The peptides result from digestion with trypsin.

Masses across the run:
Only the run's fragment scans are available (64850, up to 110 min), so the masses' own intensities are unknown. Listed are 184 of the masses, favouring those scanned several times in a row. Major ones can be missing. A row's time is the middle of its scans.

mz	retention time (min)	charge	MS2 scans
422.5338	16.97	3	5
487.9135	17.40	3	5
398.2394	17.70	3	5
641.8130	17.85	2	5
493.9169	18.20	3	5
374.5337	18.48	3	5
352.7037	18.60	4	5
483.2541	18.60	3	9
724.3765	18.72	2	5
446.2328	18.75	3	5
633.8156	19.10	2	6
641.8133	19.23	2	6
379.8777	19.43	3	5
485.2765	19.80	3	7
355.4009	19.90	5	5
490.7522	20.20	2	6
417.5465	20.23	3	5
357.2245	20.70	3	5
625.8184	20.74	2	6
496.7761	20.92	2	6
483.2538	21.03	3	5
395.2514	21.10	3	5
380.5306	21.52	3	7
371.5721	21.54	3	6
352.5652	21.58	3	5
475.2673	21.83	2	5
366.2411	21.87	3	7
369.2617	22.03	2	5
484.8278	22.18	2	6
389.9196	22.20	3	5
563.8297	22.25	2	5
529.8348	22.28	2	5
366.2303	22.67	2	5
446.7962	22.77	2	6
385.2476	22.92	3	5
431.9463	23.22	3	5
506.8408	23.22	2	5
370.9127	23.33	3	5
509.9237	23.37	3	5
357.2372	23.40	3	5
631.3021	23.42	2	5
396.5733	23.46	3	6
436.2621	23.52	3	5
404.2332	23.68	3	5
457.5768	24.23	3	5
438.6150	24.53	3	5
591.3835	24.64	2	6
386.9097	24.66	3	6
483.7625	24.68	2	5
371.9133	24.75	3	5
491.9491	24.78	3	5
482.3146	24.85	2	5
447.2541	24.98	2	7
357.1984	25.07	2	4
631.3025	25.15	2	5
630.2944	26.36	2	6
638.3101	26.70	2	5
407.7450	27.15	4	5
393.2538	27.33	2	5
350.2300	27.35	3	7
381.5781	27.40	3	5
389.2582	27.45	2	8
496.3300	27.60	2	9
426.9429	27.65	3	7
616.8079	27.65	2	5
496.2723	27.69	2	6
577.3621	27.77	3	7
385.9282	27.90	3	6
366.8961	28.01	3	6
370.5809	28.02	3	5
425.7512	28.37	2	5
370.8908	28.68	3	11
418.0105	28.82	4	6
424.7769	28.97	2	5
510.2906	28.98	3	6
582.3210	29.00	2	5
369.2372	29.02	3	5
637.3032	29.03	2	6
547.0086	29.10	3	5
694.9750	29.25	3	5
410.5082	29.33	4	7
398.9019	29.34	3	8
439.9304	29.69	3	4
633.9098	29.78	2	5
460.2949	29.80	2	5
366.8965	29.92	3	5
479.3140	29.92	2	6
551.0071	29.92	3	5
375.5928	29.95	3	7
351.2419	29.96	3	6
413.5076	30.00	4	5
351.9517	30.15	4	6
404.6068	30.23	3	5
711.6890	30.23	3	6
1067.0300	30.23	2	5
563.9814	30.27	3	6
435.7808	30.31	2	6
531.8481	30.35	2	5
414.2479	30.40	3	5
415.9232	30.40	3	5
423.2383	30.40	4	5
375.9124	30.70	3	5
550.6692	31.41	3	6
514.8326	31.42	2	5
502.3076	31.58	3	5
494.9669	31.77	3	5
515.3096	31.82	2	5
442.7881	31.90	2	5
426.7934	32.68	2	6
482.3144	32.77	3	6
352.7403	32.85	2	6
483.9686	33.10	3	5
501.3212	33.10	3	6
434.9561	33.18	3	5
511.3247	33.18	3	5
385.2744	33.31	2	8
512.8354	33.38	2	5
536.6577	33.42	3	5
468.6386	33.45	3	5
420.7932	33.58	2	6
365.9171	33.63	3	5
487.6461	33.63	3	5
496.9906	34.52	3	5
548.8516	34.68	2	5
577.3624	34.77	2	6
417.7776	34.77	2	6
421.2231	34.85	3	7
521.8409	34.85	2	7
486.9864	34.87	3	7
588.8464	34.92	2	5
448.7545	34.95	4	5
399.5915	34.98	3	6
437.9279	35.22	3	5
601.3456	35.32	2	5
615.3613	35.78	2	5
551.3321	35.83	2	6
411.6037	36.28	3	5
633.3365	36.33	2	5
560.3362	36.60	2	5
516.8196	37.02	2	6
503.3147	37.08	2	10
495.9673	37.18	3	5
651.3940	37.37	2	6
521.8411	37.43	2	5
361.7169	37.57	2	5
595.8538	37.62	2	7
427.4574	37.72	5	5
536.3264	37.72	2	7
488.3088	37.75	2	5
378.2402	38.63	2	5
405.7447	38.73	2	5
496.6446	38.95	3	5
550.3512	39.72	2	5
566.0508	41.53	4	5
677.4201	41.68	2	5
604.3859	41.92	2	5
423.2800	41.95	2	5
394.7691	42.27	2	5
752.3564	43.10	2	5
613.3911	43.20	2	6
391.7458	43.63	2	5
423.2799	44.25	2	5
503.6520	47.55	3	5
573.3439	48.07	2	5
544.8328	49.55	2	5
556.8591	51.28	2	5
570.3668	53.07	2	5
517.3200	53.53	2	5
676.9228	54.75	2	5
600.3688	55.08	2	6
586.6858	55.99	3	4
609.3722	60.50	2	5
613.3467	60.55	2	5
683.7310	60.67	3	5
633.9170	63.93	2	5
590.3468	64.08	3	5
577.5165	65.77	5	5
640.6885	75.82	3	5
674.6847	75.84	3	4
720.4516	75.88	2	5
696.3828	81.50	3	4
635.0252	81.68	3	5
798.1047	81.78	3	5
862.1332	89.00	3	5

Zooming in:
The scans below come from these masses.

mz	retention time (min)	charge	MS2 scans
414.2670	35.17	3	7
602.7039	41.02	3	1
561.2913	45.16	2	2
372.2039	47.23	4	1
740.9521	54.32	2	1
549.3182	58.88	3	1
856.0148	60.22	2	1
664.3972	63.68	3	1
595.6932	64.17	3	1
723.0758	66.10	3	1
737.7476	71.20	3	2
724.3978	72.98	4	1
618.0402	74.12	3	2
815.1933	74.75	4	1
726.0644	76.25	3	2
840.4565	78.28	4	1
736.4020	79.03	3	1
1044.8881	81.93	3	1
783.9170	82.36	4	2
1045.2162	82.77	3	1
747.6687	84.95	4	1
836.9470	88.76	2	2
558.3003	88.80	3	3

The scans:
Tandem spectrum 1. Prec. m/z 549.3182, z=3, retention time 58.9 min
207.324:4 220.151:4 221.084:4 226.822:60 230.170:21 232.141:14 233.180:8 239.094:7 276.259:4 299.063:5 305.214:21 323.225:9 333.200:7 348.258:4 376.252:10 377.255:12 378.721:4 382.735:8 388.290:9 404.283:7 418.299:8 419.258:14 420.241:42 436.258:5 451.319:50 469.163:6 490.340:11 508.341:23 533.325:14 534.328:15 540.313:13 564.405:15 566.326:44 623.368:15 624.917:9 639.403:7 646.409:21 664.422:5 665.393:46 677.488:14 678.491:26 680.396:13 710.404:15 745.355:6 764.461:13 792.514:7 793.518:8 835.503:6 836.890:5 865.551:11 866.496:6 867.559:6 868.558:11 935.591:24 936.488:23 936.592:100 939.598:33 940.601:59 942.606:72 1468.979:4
Sequence: (tmtpro)-NFVVATSDGK(tmtpro) (0.99)
Labelled peaks: 451.319 is y1; 508.341 is y2; 623.368 is y3; 710.404 is y4; 419.258 is b1; 566.326 is b2; 665.393 is b3; 764.461 is b4; 835.503 is b5; 305.214 is tag ion

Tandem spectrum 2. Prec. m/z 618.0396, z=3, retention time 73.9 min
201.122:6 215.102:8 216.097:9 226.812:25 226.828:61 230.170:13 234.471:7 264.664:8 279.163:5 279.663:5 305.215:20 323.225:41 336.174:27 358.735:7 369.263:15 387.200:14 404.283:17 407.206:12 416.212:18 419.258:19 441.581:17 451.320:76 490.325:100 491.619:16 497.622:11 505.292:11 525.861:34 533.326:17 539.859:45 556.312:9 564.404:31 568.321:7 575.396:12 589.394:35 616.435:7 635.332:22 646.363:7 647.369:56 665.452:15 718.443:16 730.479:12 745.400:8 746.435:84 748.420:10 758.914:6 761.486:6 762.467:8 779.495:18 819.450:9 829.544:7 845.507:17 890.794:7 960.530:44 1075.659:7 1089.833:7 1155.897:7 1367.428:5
Sequence: (tmtpro)-VEGGVVDLNTLK(tmtpro) (0.99)
Labelled peaks: 451.320 is y1; 564.404 is y2; 665.452 is y3; 779.495 is y4; 404.283 is b1; 533.326 is b2; 647.369 is b4; 746.435 is b5; 845.507 is b6; 960.530 is b7; 761.486 is y4-18; 762.467 is y4-17; 718.443 is a5; 305.215 is tag ion

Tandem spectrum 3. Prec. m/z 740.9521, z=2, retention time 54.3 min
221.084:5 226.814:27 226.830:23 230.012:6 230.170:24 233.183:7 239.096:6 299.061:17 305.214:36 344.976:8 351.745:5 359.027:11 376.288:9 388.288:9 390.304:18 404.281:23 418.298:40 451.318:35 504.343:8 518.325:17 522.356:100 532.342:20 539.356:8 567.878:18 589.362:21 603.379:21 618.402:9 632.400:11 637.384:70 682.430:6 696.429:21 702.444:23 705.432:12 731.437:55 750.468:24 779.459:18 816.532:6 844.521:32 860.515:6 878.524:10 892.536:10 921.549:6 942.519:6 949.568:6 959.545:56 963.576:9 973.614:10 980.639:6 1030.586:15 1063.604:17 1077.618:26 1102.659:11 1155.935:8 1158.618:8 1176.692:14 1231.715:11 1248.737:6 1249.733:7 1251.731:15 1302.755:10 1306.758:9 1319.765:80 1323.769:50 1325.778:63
Sequence: (tmtpro)-LNAQIN(deam)AK(tmtpro) (0.99)
Labelled peaks: 451.318 is y1; 522.356 is y2; 637.384 is y3; 750.468 is y4; 878.524 is y5; 949.568 is y6; 1063.604 is y7; 418.298 is b1; 532.342 is b2; 603.379 is b3; 731.437 is b4; 844.521 is b5; 959.545 is b6; 1030.586 is b7; 942.519 is b6-17; 390.304 is a1; 504.343 is a2; 305.214 is tag ion

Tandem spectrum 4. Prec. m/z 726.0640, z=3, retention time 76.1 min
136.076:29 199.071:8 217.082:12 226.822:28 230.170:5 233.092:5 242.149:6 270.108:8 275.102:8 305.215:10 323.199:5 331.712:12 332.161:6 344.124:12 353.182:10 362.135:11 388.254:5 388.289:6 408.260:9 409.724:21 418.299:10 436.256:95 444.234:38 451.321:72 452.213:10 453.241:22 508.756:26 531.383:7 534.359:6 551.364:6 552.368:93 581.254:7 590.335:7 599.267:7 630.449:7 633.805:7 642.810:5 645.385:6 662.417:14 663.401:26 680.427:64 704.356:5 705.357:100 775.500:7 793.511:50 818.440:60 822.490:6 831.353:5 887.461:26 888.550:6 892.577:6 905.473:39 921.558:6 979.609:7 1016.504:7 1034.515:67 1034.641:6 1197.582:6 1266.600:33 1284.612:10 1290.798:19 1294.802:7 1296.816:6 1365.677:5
Sequence: (tmtpro)-MPGDLSEYSVIQTK(tmtpro) (0.99)
Labelled peaks: 451.321 is y1; 552.368 is y2; 680.427 is y3; 793.511 is y4; 892.577 is y5; 979.609 is y6; 436.256 is b1; 590.335 is b3; 705.357 is b4; 818.440 is b5; 905.473 is b6; 1034.515 is b7; 1197.582 is b8; 1284.612 is b9; 534.359 is y2-18; 662.417 is y3-18; 663.401 is y3-17; 331.712 is y3-18^2; 775.500 is y4-18; 388.254 is y4-18^2; 887.461 is b6-18; 1016.504 is b7-18; 1266.600 is b9-18; 1365.677 is b10-18; 408.260 is a1; 199.071 is SE-18 internal; 217.082 is SE internal; 242.149 is IQ internal; 270.108 is PGD internal; 599.267 is PGDLSE internal; 136.076 is Imm-Y; 305.215 is tag ion

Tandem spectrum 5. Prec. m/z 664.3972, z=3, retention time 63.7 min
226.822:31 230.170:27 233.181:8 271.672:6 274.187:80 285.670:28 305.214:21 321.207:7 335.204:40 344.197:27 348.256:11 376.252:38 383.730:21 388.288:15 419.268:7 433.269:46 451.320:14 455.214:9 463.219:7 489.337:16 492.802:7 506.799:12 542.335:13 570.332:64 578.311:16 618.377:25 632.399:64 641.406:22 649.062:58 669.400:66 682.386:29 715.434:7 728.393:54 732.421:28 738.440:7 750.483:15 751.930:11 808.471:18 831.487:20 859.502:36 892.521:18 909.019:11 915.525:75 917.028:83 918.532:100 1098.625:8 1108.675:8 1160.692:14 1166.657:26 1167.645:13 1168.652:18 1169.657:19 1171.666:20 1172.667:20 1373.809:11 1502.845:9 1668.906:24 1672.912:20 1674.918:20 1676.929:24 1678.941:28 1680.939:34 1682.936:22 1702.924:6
Sequence: (tmtpro)-ALENVK(tmtpro)PS(fo)IEVR (0.85)
Labelled peaks: 274.187 is y2; 728.393 is y6; 1160.692 is y7; 1373.809 is y9; 1502.845 is y10; 751.930 is y10^2; 808.471 is y11^2; 376.252 is b1; 489.337 is b2; 618.377 is b3; 732.421 is b4; 831.487 is b5; 632.399 is b6^2; 738.440 is b8^2; 859.502 is b10^2; 348.256 is a1; 455.214 is PS(fo)IE internal; 305.214 is tag ion

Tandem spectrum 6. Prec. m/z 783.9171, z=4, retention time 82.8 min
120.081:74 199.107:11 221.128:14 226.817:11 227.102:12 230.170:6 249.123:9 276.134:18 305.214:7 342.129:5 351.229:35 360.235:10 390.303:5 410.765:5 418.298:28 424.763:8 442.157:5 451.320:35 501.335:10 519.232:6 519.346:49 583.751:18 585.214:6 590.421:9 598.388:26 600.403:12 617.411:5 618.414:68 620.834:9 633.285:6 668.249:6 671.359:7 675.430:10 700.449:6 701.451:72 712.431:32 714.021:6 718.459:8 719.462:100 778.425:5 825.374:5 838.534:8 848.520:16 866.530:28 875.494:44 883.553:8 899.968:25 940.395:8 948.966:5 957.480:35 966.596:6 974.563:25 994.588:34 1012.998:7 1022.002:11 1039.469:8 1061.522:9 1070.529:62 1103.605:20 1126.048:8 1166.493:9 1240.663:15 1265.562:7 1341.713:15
Sequence: (tmtpro)-LTVTFQPENGGETITHEVYNFK(tmtpro) (0.99)
Labelled peaks: 451.320 is y1; 598.388 is y2; 712.431 is y3; 875.494 is y4; 974.563 is y5; 1103.605 is y6; 1240.663 is y7; 620.834 is y7^2; 1341.713 is y8; 671.359 is y8^2; 778.425 is y10^2; 899.968 is y13^2; 418.298 is b1; 519.346 is b2; 618.414 is b3; 719.462 is b4; 866.530 is b5; 994.588 is b6; 1012.998 is y15-17^2; 1061.522 is y16-17^2; 501.335 is b2-18; 600.403 is b3-18; 701.451 is b4-18; 848.520 is b5-18; 390.303 is a1; 590.421 is a3; 838.534 is a5; 966.596 is a6; 199.107 is PE-28 internal; 221.128 is TF-28 internal; 227.102 is PE internal; 249.123 is TF internal; 276.134 is FQ internal; 120.081 is Imm-F; 305.214 is tag ion

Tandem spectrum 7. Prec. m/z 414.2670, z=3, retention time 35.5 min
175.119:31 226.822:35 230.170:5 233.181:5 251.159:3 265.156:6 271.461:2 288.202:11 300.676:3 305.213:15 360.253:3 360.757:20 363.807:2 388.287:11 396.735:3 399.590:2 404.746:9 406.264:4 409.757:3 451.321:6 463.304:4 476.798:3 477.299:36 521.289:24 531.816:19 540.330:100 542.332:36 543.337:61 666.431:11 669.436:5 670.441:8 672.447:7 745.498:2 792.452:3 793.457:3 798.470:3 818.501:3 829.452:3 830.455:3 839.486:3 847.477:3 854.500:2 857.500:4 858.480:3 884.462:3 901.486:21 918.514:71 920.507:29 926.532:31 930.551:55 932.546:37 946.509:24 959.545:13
Sequence: unassigned

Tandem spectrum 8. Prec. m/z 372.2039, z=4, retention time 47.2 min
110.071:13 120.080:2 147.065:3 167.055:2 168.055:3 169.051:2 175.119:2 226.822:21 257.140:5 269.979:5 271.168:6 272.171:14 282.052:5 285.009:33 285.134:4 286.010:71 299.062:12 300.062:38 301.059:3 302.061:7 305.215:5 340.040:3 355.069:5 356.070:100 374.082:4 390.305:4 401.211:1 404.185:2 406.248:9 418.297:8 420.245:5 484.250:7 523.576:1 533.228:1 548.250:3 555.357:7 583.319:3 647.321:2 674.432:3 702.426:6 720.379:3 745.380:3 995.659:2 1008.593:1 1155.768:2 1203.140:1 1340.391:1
Sequence: (tmtpro)-IHFHVM(ox)EPR (0.99)
Labelled peaks: 175.119 is y1; 272.171 is y2; 401.211 is y3; 548.250 is y4; 647.321 is y5; 418.297 is b1; 555.357 is b2; 702.426 is b3; 420.245 is b4^2; 484.250 is y4-64; 583.319 is y5-64; 720.379 is y6-64; 390.305 is a1; 674.432 is a3; 110.071 is Imm-H; 120.080 is Imm-F; 305.215 is tag ion

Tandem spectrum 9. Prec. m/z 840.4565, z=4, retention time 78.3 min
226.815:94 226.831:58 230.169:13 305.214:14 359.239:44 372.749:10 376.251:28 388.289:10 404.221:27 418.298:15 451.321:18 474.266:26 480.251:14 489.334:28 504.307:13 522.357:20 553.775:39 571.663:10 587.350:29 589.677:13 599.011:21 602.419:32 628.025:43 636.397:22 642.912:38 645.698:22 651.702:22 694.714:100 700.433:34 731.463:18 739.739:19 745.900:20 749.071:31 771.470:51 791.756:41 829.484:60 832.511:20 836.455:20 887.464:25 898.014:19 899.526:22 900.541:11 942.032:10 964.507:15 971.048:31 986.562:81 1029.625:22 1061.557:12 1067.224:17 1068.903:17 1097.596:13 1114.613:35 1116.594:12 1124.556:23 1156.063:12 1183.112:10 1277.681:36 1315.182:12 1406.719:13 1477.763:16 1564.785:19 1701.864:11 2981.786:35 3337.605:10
Sequence: (tmtpro)-AILETYTK(tmtpro)EHSAEYQSQALIDLAR (0.99)
Labelled peaks: 359.239 is y3; 474.266 is y4; 587.350 is y5; 700.433 is y6; 771.470 is y7; 899.526 is y8; 986.562 is y9; 1114.613 is y10; 1277.681 is y11; 1406.719 is y12; 1477.763 is y13; 1564.785 is y14; 1701.864 is y15; 376.251 is b1; 489.334 is b2; 602.419 is b3; 731.463 is b4; 832.511 is b5; 829.484 is b9^2; 898.014 is b10^2; 599.011 is b10^3; 628.025 is b11^3; 651.702 is b12^3; 694.714 is b13^3; 749.071 is b14^3; 791.756 is b15^3; 1097.596 is y10-17; 305.214 is tag ion

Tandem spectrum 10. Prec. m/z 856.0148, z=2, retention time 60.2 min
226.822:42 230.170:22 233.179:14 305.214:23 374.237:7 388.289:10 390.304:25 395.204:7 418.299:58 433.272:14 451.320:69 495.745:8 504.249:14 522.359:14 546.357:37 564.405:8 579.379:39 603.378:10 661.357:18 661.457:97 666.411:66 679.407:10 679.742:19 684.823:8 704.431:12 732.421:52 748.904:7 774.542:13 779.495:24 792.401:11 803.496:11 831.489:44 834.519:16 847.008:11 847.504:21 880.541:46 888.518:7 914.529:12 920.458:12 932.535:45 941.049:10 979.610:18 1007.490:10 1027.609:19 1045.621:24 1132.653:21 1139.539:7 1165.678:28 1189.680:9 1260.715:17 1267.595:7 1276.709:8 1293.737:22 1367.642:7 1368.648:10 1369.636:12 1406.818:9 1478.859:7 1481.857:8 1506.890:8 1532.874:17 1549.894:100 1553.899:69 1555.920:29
Sequence: (tmtpro)-LQGEVTISGAK(tmtpro) (0.99)
Labelled peaks: 451.320 is y1; 522.359 is y2; 579.379 is y3; 666.411 is y4; 779.495 is y5; 880.541 is y6; 979.610 is y7; 1165.678 is y9; 1293.737 is y10; 418.299 is b1; 546.357 is b2; 603.378 is b3; 732.421 is b4; 831.489 is b5; 932.535 is b6; 1045.621 is b7; 1132.653 is b8; 1189.680 is b9; 1260.715 is b10; 1276.709 is y10-17; 914.529 is b6-18; 1027.609 is b7-18; 390.304 is a1; 704.431 is a4; 803.496 is a5; 847.008 is precursor-18^2; 847.504 is precursor-17^2; 305.214 is tag ion
Probable co-eluting peptide: (tmtpro)-QGGGGMQSMQTPTSHLPIK(tmtpro), charge 3, m/z 855.12; its peaks: 564.405 is y2; 661.357 is b5; 661.457 is y3; 774.542 is y4; 792.401 is b6; 920.458 is b7; 1007.490 is b8; 1367.642 is b11

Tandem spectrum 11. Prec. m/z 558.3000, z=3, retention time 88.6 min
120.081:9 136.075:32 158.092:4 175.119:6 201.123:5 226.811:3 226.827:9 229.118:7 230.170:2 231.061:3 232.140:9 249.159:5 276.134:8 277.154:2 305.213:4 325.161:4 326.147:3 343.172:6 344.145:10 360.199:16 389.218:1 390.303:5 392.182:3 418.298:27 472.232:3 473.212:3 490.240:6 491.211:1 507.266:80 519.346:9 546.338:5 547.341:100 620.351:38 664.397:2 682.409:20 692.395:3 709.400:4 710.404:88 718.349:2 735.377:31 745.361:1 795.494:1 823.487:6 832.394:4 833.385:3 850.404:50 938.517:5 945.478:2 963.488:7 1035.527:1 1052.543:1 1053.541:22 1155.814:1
Sequence: (tmtpro)-LEYLDDIFQGR (0.99)
Labelled peaks: 175.119 is y1; 232.140 is y2; 360.199 is y3; 507.266 is y4; 620.351 is y5; 735.377 is y6; 850.404 is y7; 963.488 is y8; 418.298 is b1; 547.341 is b2; 710.404 is b3; 823.487 is b4; 938.517 is b5; 1053.541 is b6; 158.092 is y1-17; 343.172 is y3-17; 490.240 is y4-17; 718.349 is y6-17; 832.394 is y7-18; 833.385 is y7-17; 945.478 is y8-18; 692.395 is b3-18; 1035.527 is b6-18; 390.303 is a1; 519.346 is a2; 682.409 is a3; 795.494 is a4; 201.123 is LD-28 internal; 229.118 is LD internal; 231.061 is DD internal; 249.159 is YL-28 internal; 276.134 is FQ internal; 277.154 is YL internal; 344.145 is LDD internal; 389.218 is IFQ internal; 392.182 is YLD internal; 491.211 is DDIF internal; 120.081 is Imm-F; 136.075 is Imm-Y; 305.213 is tag ion

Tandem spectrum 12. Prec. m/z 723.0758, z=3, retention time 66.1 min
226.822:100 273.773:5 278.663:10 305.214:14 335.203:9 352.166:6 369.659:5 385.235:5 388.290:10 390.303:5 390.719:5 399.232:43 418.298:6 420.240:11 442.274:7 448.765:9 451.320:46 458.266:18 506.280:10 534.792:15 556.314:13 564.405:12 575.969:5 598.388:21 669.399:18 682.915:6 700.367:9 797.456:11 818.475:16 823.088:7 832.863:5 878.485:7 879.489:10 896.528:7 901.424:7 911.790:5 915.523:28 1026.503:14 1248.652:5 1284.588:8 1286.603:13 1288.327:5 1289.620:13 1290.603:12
Sequence: (tmtpro)-HNIQVN(deam)GIAPGYFK(tmtpro) (0.90)
Labelled peaks: 451.320 is y1; 598.388 is y2; 818.475 is y4; 915.523 is y5; 458.266 is y5^2; 442.274 is b1; 556.314 is b2; 278.663 is b2^2; 669.399 is b3; 335.203 is b3^2; 797.456 is b4; 399.232 is b4^2; 896.528 is b5; 448.765 is b5^2; 506.280 is b6^2; 534.792 is b7^2; 390.719 is b4-17^2; 305.214 is tag ion

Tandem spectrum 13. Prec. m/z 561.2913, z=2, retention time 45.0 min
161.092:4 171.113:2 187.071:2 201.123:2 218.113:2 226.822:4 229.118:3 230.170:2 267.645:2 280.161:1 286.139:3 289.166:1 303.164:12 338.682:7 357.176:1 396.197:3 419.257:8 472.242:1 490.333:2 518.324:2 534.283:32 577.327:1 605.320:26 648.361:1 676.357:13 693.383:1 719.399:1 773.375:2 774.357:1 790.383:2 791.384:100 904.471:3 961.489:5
Sequence: (tmtpro)-NDAADLGAA (0.99)
Labelled peaks: 161.092 is y2; 218.113 is y3; 419.257 is b1; 534.283 is b2; 605.320 is b3; 676.357 is b4; 791.384 is b5; 904.471 is b6; 961.489 is b7; 773.375 is b5-18; 774.357 is b5-17; 577.327 is a3; 648.361 is a4; 171.113 is LG internal; 187.071 is DA internal; 201.123 is DL-28 internal; 229.118 is DL internal; 286.139 is DLG internal; 357.176 is ADLG internal

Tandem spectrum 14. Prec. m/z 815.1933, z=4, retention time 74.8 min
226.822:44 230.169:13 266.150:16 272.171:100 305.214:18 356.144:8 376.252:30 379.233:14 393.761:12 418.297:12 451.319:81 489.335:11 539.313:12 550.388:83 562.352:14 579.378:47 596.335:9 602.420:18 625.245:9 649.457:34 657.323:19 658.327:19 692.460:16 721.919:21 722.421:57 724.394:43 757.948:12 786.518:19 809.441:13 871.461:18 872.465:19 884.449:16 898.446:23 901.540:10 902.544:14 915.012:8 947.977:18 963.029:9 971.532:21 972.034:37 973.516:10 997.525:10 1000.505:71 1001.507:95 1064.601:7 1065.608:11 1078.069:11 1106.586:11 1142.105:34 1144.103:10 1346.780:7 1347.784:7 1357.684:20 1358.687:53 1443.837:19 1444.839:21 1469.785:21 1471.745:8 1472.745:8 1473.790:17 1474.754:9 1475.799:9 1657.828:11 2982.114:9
Sequence: (tmtpro)-LALYEMGK(tmtpro)DPTNPDGPEEIQK(tmtpro) (0.90)
Labelled peaks: 451.319 is y1; 579.378 is y2; 692.460 is y3; 418.297 is b1; 489.335 is b2; 602.420 is b3; 757.948 is b8^2; 971.532 is b12^2; 562.352 is y2-17; 305.214 is tag ion; 972.034 is b12^2 13C
Probable co-eluting peptide: (tmtpro)-AYGQFEPPALYDHVVK(tmtpro), charge 3, m/z 814.78; its peaks: 539.313 is b2; 550.388 is y2; 596.335 is b3; 649.457 is y3; 724.394 is b4; 786.518 is y4; 871.461 is b5; 901.540 is y5; 1000.505 is b6; 1064.601 is y6

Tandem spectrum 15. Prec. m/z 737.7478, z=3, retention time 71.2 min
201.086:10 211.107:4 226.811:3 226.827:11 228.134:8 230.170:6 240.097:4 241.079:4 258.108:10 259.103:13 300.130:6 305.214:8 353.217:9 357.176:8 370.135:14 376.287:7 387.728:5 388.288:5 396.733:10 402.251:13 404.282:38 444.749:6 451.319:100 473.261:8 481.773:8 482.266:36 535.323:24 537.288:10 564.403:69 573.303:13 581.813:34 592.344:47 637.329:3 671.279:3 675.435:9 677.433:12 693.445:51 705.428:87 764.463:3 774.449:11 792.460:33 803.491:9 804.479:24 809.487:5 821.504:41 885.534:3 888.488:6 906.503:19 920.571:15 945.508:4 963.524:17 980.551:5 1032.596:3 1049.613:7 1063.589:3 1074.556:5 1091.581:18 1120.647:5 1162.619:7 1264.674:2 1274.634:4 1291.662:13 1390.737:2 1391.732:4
Sequence: (tmtpro)-VMGLSNGQAEVQELK(tmtpro) (0.99)
Labelled peaks: 451.319 is y1; 564.403 is y2; 693.445 is y3; 821.504 is y4; 920.571 is y5; 1049.613 is y6; 1120.647 is y7; 404.282 is b1; 535.323 is b2; 592.344 is b3; 705.428 is b4; 792.460 is b5; 906.503 is b6; 963.524 is b7; 1091.581 is b8; 1162.619 is b9; 1291.662 is b10; 1390.737 is b11; 675.435 is y3-18; 803.491 is y4-18; 804.479 is y4-17; 402.251 is y4-18^2; 1032.596 is y6-17; 774.449 is b5-18; 888.488 is b6-18; 945.508 is b7-18; 1074.556 is b8-17; 1274.634 is b10-17; 376.287 is a1; 677.433 is a4; 764.463 is a5; 1063.589 is a8; 201.086 is AE internal; 228.134 is VQ internal; 240.097 is QE-18 internal; 258.108 is QE internal; 259.103 is SNG internal; 300.130 is NGQ internal; 357.176 is EVQ internal; 305.214 is tag ion; 1391.732 is b11 13C

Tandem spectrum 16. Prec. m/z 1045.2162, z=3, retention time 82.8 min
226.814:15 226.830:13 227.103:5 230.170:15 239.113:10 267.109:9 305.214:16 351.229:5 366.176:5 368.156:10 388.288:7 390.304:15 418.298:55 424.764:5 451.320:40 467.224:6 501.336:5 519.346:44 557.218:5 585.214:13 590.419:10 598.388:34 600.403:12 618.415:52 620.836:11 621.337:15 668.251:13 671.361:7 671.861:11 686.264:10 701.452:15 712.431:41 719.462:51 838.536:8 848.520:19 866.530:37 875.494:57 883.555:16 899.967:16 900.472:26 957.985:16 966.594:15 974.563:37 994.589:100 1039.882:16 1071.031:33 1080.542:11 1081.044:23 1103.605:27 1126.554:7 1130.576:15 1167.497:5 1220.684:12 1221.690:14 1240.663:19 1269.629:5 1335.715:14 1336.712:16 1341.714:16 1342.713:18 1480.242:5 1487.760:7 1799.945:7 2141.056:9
Compared with scan 6, the neutral mass is about 0.99 Da heavier. Shared peaks include scan 6's y4, y5, y6, y7, y7^2, y8, y8^2 and y13^2.
Sequence: (tmtpro)-LTVTFQPEN(deam)GGETITHEVYNFK(tmtpro) (0.99)
Labelled peaks: 451.320 is y1; 598.388 is y2; 712.431 is y3; 875.494 is y4; 974.563 is y5; 1103.605 is y6; 1240.663 is y7; 620.836 is y7^2; 1341.714 is y8; 671.361 is y8^2; 899.967 is y13^2; 418.298 is b1; 519.346 is b2; 618.415 is b3; 719.462 is b4; 866.530 is b5; 994.589 is b6; 1220.684 is b8; 1335.715 is b9; 1080.542 is b17^2; 501.336 is b2-18; 600.403 is b3-18; 701.452 is b4-18; 848.520 is b5-18; 390.304 is a1; 590.419 is a3; 838.536 is a5; 966.594 is a6; 227.103 is PE internal; 239.113 is TH internal; 267.109 is HE internal; 366.176 is HEV internal; 368.156 is THE internal; 467.224 is THEV internal; 585.214 is PEN(deam)GGE internal; 305.214 is tag ion; 621.337 is y7^2 13C; 671.861 is y8^2 13C; 900.472 is y13^2 13C; 1081.044 is b17^2 13C; 1221.690 is b8 13C; 1336.712 is b9 13C; 1342.713 is y8 13C

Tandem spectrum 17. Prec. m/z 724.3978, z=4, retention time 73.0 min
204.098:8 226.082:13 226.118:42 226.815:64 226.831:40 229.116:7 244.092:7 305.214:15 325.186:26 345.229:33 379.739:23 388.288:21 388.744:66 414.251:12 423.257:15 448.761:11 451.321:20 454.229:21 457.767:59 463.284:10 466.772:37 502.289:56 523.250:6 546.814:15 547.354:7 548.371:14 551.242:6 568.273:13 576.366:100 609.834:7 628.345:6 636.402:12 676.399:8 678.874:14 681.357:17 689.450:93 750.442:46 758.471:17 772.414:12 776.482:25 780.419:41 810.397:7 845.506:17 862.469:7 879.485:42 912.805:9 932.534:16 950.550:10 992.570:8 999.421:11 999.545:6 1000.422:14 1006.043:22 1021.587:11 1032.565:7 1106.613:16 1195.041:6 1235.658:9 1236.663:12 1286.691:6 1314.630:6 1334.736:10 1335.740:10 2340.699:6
Sequence: (tmtpro)-TGLLSSSAASGVPQVENLENK(tmtpro)GQ (0.99)
Labelled peaks: 204.098 is y2; 636.402 is y3; 750.442 is y4; 879.485 is y5; 992.570 is y6; 1106.613 is y7; 1235.658 is y8; 1334.736 is y9; 780.419 is y11^2; 463.284 is b2; 576.366 is b3; 689.450 is b4; 776.482 is b5; 950.550 is b7; 1021.587 is b8; 1236.663 is b11; 1335.740 is b12; 862.469 is y5-17; 758.471 is b5-18; 845.506 is b6-18; 932.534 is b7-18; 548.371 is a3; 325.186 is VPQ internal; 454.229 is PQVE internal; 568.273 is PQVEN internal; 676.399 is ENK(tmtpro) internal; 681.357 is PQVENL internal; 305.214 is tag ion

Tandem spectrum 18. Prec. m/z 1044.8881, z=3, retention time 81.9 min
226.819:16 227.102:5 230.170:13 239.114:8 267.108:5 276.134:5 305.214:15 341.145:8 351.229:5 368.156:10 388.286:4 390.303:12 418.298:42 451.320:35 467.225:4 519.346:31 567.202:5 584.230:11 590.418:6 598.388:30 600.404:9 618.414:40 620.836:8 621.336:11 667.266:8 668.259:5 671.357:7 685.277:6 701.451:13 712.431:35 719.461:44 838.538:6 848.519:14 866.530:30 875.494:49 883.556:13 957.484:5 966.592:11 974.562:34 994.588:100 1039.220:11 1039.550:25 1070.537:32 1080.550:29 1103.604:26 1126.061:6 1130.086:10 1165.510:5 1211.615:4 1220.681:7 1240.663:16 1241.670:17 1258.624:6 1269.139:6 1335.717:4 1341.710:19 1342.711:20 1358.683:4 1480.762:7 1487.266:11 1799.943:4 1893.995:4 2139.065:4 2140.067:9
The same neutral mass as scan 6, in a different charge state. Shared peaks include scan 6's y3, y4, y5, y6, y7, y7^2, y8 and y8^2.
Sequence: (tmtpro)-LTVTFQPENGGETITHEVYNFK(tmtpro) (0.99)
Labelled peaks: 451.320 is y1; 598.388 is y2; 712.431 is y3; 875.494 is y4; 974.562 is y5; 1103.604 is y6; 1240.663 is y7; 620.836 is y7^2; 1341.710 is y8; 671.357 is y8^2; 2139.065 is y16; 418.298 is b1; 519.346 is b2; 618.414 is b3; 719.461 is b4; 866.530 is b5; 994.588 is b6; 1220.681 is b8; 600.404 is b3-18; 701.451 is b4-18; 848.519 is b5-18; 390.303 is a1; 590.418 is a3; 838.538 is a5; 966.592 is a6; 1039.220 is precursor-17^3; 227.102 is PE internal; 239.114 is TH internal; 267.108 is HE internal; 276.134 is FQ internal; 341.145 is PEN internal; 368.156 is THE internal; 467.225 is THEV internal; 584.230 is PENGGE internal; 305.214 is tag ion; 621.336 is y7^2 13C; 1039.550 is precursor-17^3 13C; 1241.670 is y7 13C; 1342.711 is y8 13C; 2140.067 is y16 13C

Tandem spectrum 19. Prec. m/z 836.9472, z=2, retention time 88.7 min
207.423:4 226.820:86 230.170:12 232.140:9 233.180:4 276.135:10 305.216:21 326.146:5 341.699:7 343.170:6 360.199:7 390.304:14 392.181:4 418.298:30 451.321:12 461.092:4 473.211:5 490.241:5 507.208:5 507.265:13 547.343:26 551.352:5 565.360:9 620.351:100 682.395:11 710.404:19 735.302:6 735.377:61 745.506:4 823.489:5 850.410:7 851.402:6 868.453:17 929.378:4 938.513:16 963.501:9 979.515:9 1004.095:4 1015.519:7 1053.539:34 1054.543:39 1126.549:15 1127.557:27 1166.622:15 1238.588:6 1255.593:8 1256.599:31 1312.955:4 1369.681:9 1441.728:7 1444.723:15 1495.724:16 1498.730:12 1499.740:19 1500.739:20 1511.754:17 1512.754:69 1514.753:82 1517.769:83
The same neutral mass as scan 11, in a different charge state and at about the same time. Recurring here: scan 11's b5, b6, y2, y3, y4, y5, y6 and y7.
Sequence: (tmtpro)-LEYLDDIFQGR (0.99)
Labelled peaks: 232.140 is y2; 360.199 is y3; 507.265 is y4; 620.351 is y5; 735.377 is y6; 850.410 is y7; 1126.549 is y9; 1255.593 is y10; 418.298 is b1; 547.343 is b2; 710.404 is b3; 823.489 is b4; 938.513 is b5; 1053.539 is b6; 1166.622 is b7; 343.170 is y3-17; 490.241 is y4-17; 390.304 is a1; 392.181 is YLD internal; 507.208 is YLDD internal; 305.216 is tag ion; 1054.543 is b6 13C

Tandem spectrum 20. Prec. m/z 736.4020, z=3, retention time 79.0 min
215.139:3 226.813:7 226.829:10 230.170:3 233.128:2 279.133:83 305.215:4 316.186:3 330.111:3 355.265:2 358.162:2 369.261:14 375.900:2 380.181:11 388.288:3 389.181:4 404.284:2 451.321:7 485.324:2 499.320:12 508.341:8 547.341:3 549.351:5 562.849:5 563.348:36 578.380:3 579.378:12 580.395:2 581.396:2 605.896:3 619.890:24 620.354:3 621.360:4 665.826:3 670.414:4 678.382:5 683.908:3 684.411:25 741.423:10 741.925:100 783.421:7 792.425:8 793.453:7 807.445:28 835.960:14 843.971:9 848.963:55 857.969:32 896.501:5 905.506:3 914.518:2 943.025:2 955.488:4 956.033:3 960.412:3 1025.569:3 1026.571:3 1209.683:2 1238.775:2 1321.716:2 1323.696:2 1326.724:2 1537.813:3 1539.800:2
Sequence: (tmtpro)-K(tmtpro)PYQLEDMTITPY (0.99)
Labelled peaks: 279.133 is y2; 380.181 is y3; 369.261 is b1^2; 499.320 is b3^2; 563.348 is b4^2; 1238.775 is b5; 619.890 is b5^2; 684.411 is b6^2; 741.925 is b7^2; 807.445 is b8^2; 857.969 is b9^2; 914.518 is b10^2; 848.963 is b9-18^2; 905.506 is b10-18^2; 956.033 is b11-18^2; 215.139 is TI internal; 316.186 is TIT internal; 358.162 is LED internal; 389.181 is PYQ internal; 305.215 is tag ion

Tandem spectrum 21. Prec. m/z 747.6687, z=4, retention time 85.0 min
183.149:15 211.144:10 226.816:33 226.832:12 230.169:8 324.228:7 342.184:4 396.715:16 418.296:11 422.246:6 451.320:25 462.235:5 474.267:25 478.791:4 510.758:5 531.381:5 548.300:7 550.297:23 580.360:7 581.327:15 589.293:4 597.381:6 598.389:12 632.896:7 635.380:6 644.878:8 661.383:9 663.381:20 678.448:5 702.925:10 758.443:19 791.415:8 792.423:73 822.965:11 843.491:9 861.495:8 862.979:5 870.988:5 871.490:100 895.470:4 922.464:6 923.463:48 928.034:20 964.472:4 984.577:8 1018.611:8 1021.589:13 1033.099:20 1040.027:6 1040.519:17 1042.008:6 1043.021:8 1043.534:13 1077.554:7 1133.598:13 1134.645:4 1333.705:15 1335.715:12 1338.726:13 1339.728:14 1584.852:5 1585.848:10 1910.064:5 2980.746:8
Sequence: (tmtpro)-MNIEMPILPENLNRPEIVEK(tmtpro) (0.99)
Labelled peaks: 451.320 is y1; 580.360 is y2; 1018.611 is y6; 644.878 is y8^2; 758.443 is y10^2; 822.965 is y11^2; 871.490 is y12^2; 581.327 is y12^3; 928.034 is y13^2; 984.577 is y14^2; 1033.099 is y15^2; 550.297 is b2; 663.381 is b3; 792.423 is b4; 923.463 is b5; 1133.598 is b7; 862.979 is y12-17^2; 635.380 is a3; 895.470 is a5; 183.149 is PI-28 internal; 211.144 is PI internal; 324.228 is PIL internal; 342.184 is MPI internal
Probable co-eluting peptide: (tmtpro)-LLFVEDIGER, charge 2, m/z 747.93; its peaks: 474.267 is y4; 531.381 is b2; 589.293 is y5; 678.448 is b3; 964.472 is y8; 1021.589 is b6; 1077.554 is y9

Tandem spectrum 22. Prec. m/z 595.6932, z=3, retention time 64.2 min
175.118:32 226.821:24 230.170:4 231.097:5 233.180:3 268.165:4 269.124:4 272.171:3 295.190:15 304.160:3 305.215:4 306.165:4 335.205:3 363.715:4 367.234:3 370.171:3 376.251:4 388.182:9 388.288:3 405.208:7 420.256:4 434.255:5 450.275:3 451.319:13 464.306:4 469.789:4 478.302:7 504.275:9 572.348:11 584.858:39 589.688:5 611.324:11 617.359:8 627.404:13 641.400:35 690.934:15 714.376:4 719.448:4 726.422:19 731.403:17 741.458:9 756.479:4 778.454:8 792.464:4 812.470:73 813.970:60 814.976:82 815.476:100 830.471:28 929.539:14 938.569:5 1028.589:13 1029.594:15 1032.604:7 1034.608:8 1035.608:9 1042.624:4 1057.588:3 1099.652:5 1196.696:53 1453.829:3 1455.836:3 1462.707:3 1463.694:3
Sequence: (tmtpro)-AGRPGLVVNLVTER (0.99)
Labelled peaks: 175.118 is y1; 304.160 is y2; 405.208 is y3; 504.275 is y4; 617.359 is y5; 731.403 is y6; 830.471 is y7; 929.539 is y8; 1042.624 is y9; 1099.652 is y10; 1196.696 is y11; 376.251 is b1; 295.190 is b3^2; 478.302 is b7^2; 584.858 is b9^2; 641.400 is b10^2; 690.934 is b11^2; 741.458 is b12^2; 388.182 is y3-17; 714.376 is y6-17; 572.348 is b3-17; 335.205 is b4-17^2; 726.422 is b5-17; 363.715 is b5-17^2; 420.256 is b6-17^2; 938.569 is b7-17; 469.789 is b7-17^2; 589.688 is precursor-18^3; 231.097 is TE internal; 268.165 is PGL internal; 367.234 is PGLV internal; 305.215 is tag ion

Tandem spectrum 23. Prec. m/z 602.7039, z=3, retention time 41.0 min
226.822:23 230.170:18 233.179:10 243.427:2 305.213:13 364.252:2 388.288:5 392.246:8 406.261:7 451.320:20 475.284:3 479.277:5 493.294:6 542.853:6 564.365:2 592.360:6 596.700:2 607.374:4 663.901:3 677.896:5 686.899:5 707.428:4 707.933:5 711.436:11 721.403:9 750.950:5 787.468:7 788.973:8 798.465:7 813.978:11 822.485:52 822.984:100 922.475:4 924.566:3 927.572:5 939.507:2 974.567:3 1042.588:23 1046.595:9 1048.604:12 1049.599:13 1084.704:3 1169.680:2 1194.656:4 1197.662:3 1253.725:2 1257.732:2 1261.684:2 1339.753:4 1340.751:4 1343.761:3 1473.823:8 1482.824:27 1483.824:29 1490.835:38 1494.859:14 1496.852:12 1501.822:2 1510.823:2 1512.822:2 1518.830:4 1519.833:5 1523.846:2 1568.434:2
Sequence: (tmtpro)-SSLESNK(tmtpro)K(tmtpro) via the M+1 peak (0.70); else (tmtpro)-SSIESNK(tmtpro)K(tmtpro) via the M+1 peak (0.10)
The I/L forms fit the peaks equally well.
Labelled peaks for the leading candidate: 451.320 is y1; 1084.704 is y4; 542.853 is y4^2; 607.374 is y5^2; 707.428 is y7^2; 392.246 is b1; 479.277 is b2; 592.360 is b3; 721.403 is b4; 922.475 is b6; 677.896 is b7^2; 364.252 is a1; 564.365 is a3; 596.700 is precursor-17^3; 305.213 is tag ion; 707.933 is y7^2 13C

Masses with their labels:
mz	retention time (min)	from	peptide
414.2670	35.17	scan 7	unknown
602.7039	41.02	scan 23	(tmtpro)-SSLESNK(tmtpro)K(tmtpro) via the M+1 peak (I or L uncertain)
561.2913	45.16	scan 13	(tmtpro)-NDAADLGAA
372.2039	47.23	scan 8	(tmtpro)-IHFHVM(ox)EPR
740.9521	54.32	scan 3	(tmtpro)-LNAQIN(deam)AK(tmtpro)
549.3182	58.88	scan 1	(tmtpro)-NFVVATSDGK(tmtpro)
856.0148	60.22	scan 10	(tmtpro)-LQGEVTISGAK(tmtpro)
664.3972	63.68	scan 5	(tmtpro)-ALENVK(tmtpro)PS(fo)IEVR
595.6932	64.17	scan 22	(tmtpro)-AGRPGLVVNLVTER
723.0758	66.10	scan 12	(tmtpro)-HNIQVN(deam)GIAPGYFK(tmtpro)
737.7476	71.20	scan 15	(tmtpro)-VMGLSNGQAEVQELK(tmtpro)
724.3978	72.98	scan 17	(tmtpro)-TGLLSSSAASGVPQVENLENK(tmtpro)GQ
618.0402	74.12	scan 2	(tmtpro)-VEGGVVDLNTLK(tmtpro)
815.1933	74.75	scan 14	(tmtpro)-LALYEMGK(tmtpro)DPTNPDGPEEIQK(tmtpro)
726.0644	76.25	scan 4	(tmtpro)-MPGDLSEYSVIQTK(tmtpro)
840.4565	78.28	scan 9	(tmtpro)-AILETYTK(tmtpro)EHSAEYQSQALIDLAR
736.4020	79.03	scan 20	(tmtpro)-K(tmtpro)PYQLEDMTITPY
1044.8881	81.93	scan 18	(tmtpro)-LTVTFQPENGGETITHEVYNFK(tmtpro)
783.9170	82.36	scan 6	(tmtpro)-LTVTFQPENGGETITHEVYNFK(tmtpro)
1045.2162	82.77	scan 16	(tmtpro)-LTVTFQPEN(deam)GGETITHEVYNFK(tmtpro)
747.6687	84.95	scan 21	(tmtpro)-MNIEMPILPENLNRPEIVEK(tmtpro)
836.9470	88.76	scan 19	(tmtpro)-LEYLDDIFQGR
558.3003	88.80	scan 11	(tmtpro)-LEYLDDIFQGR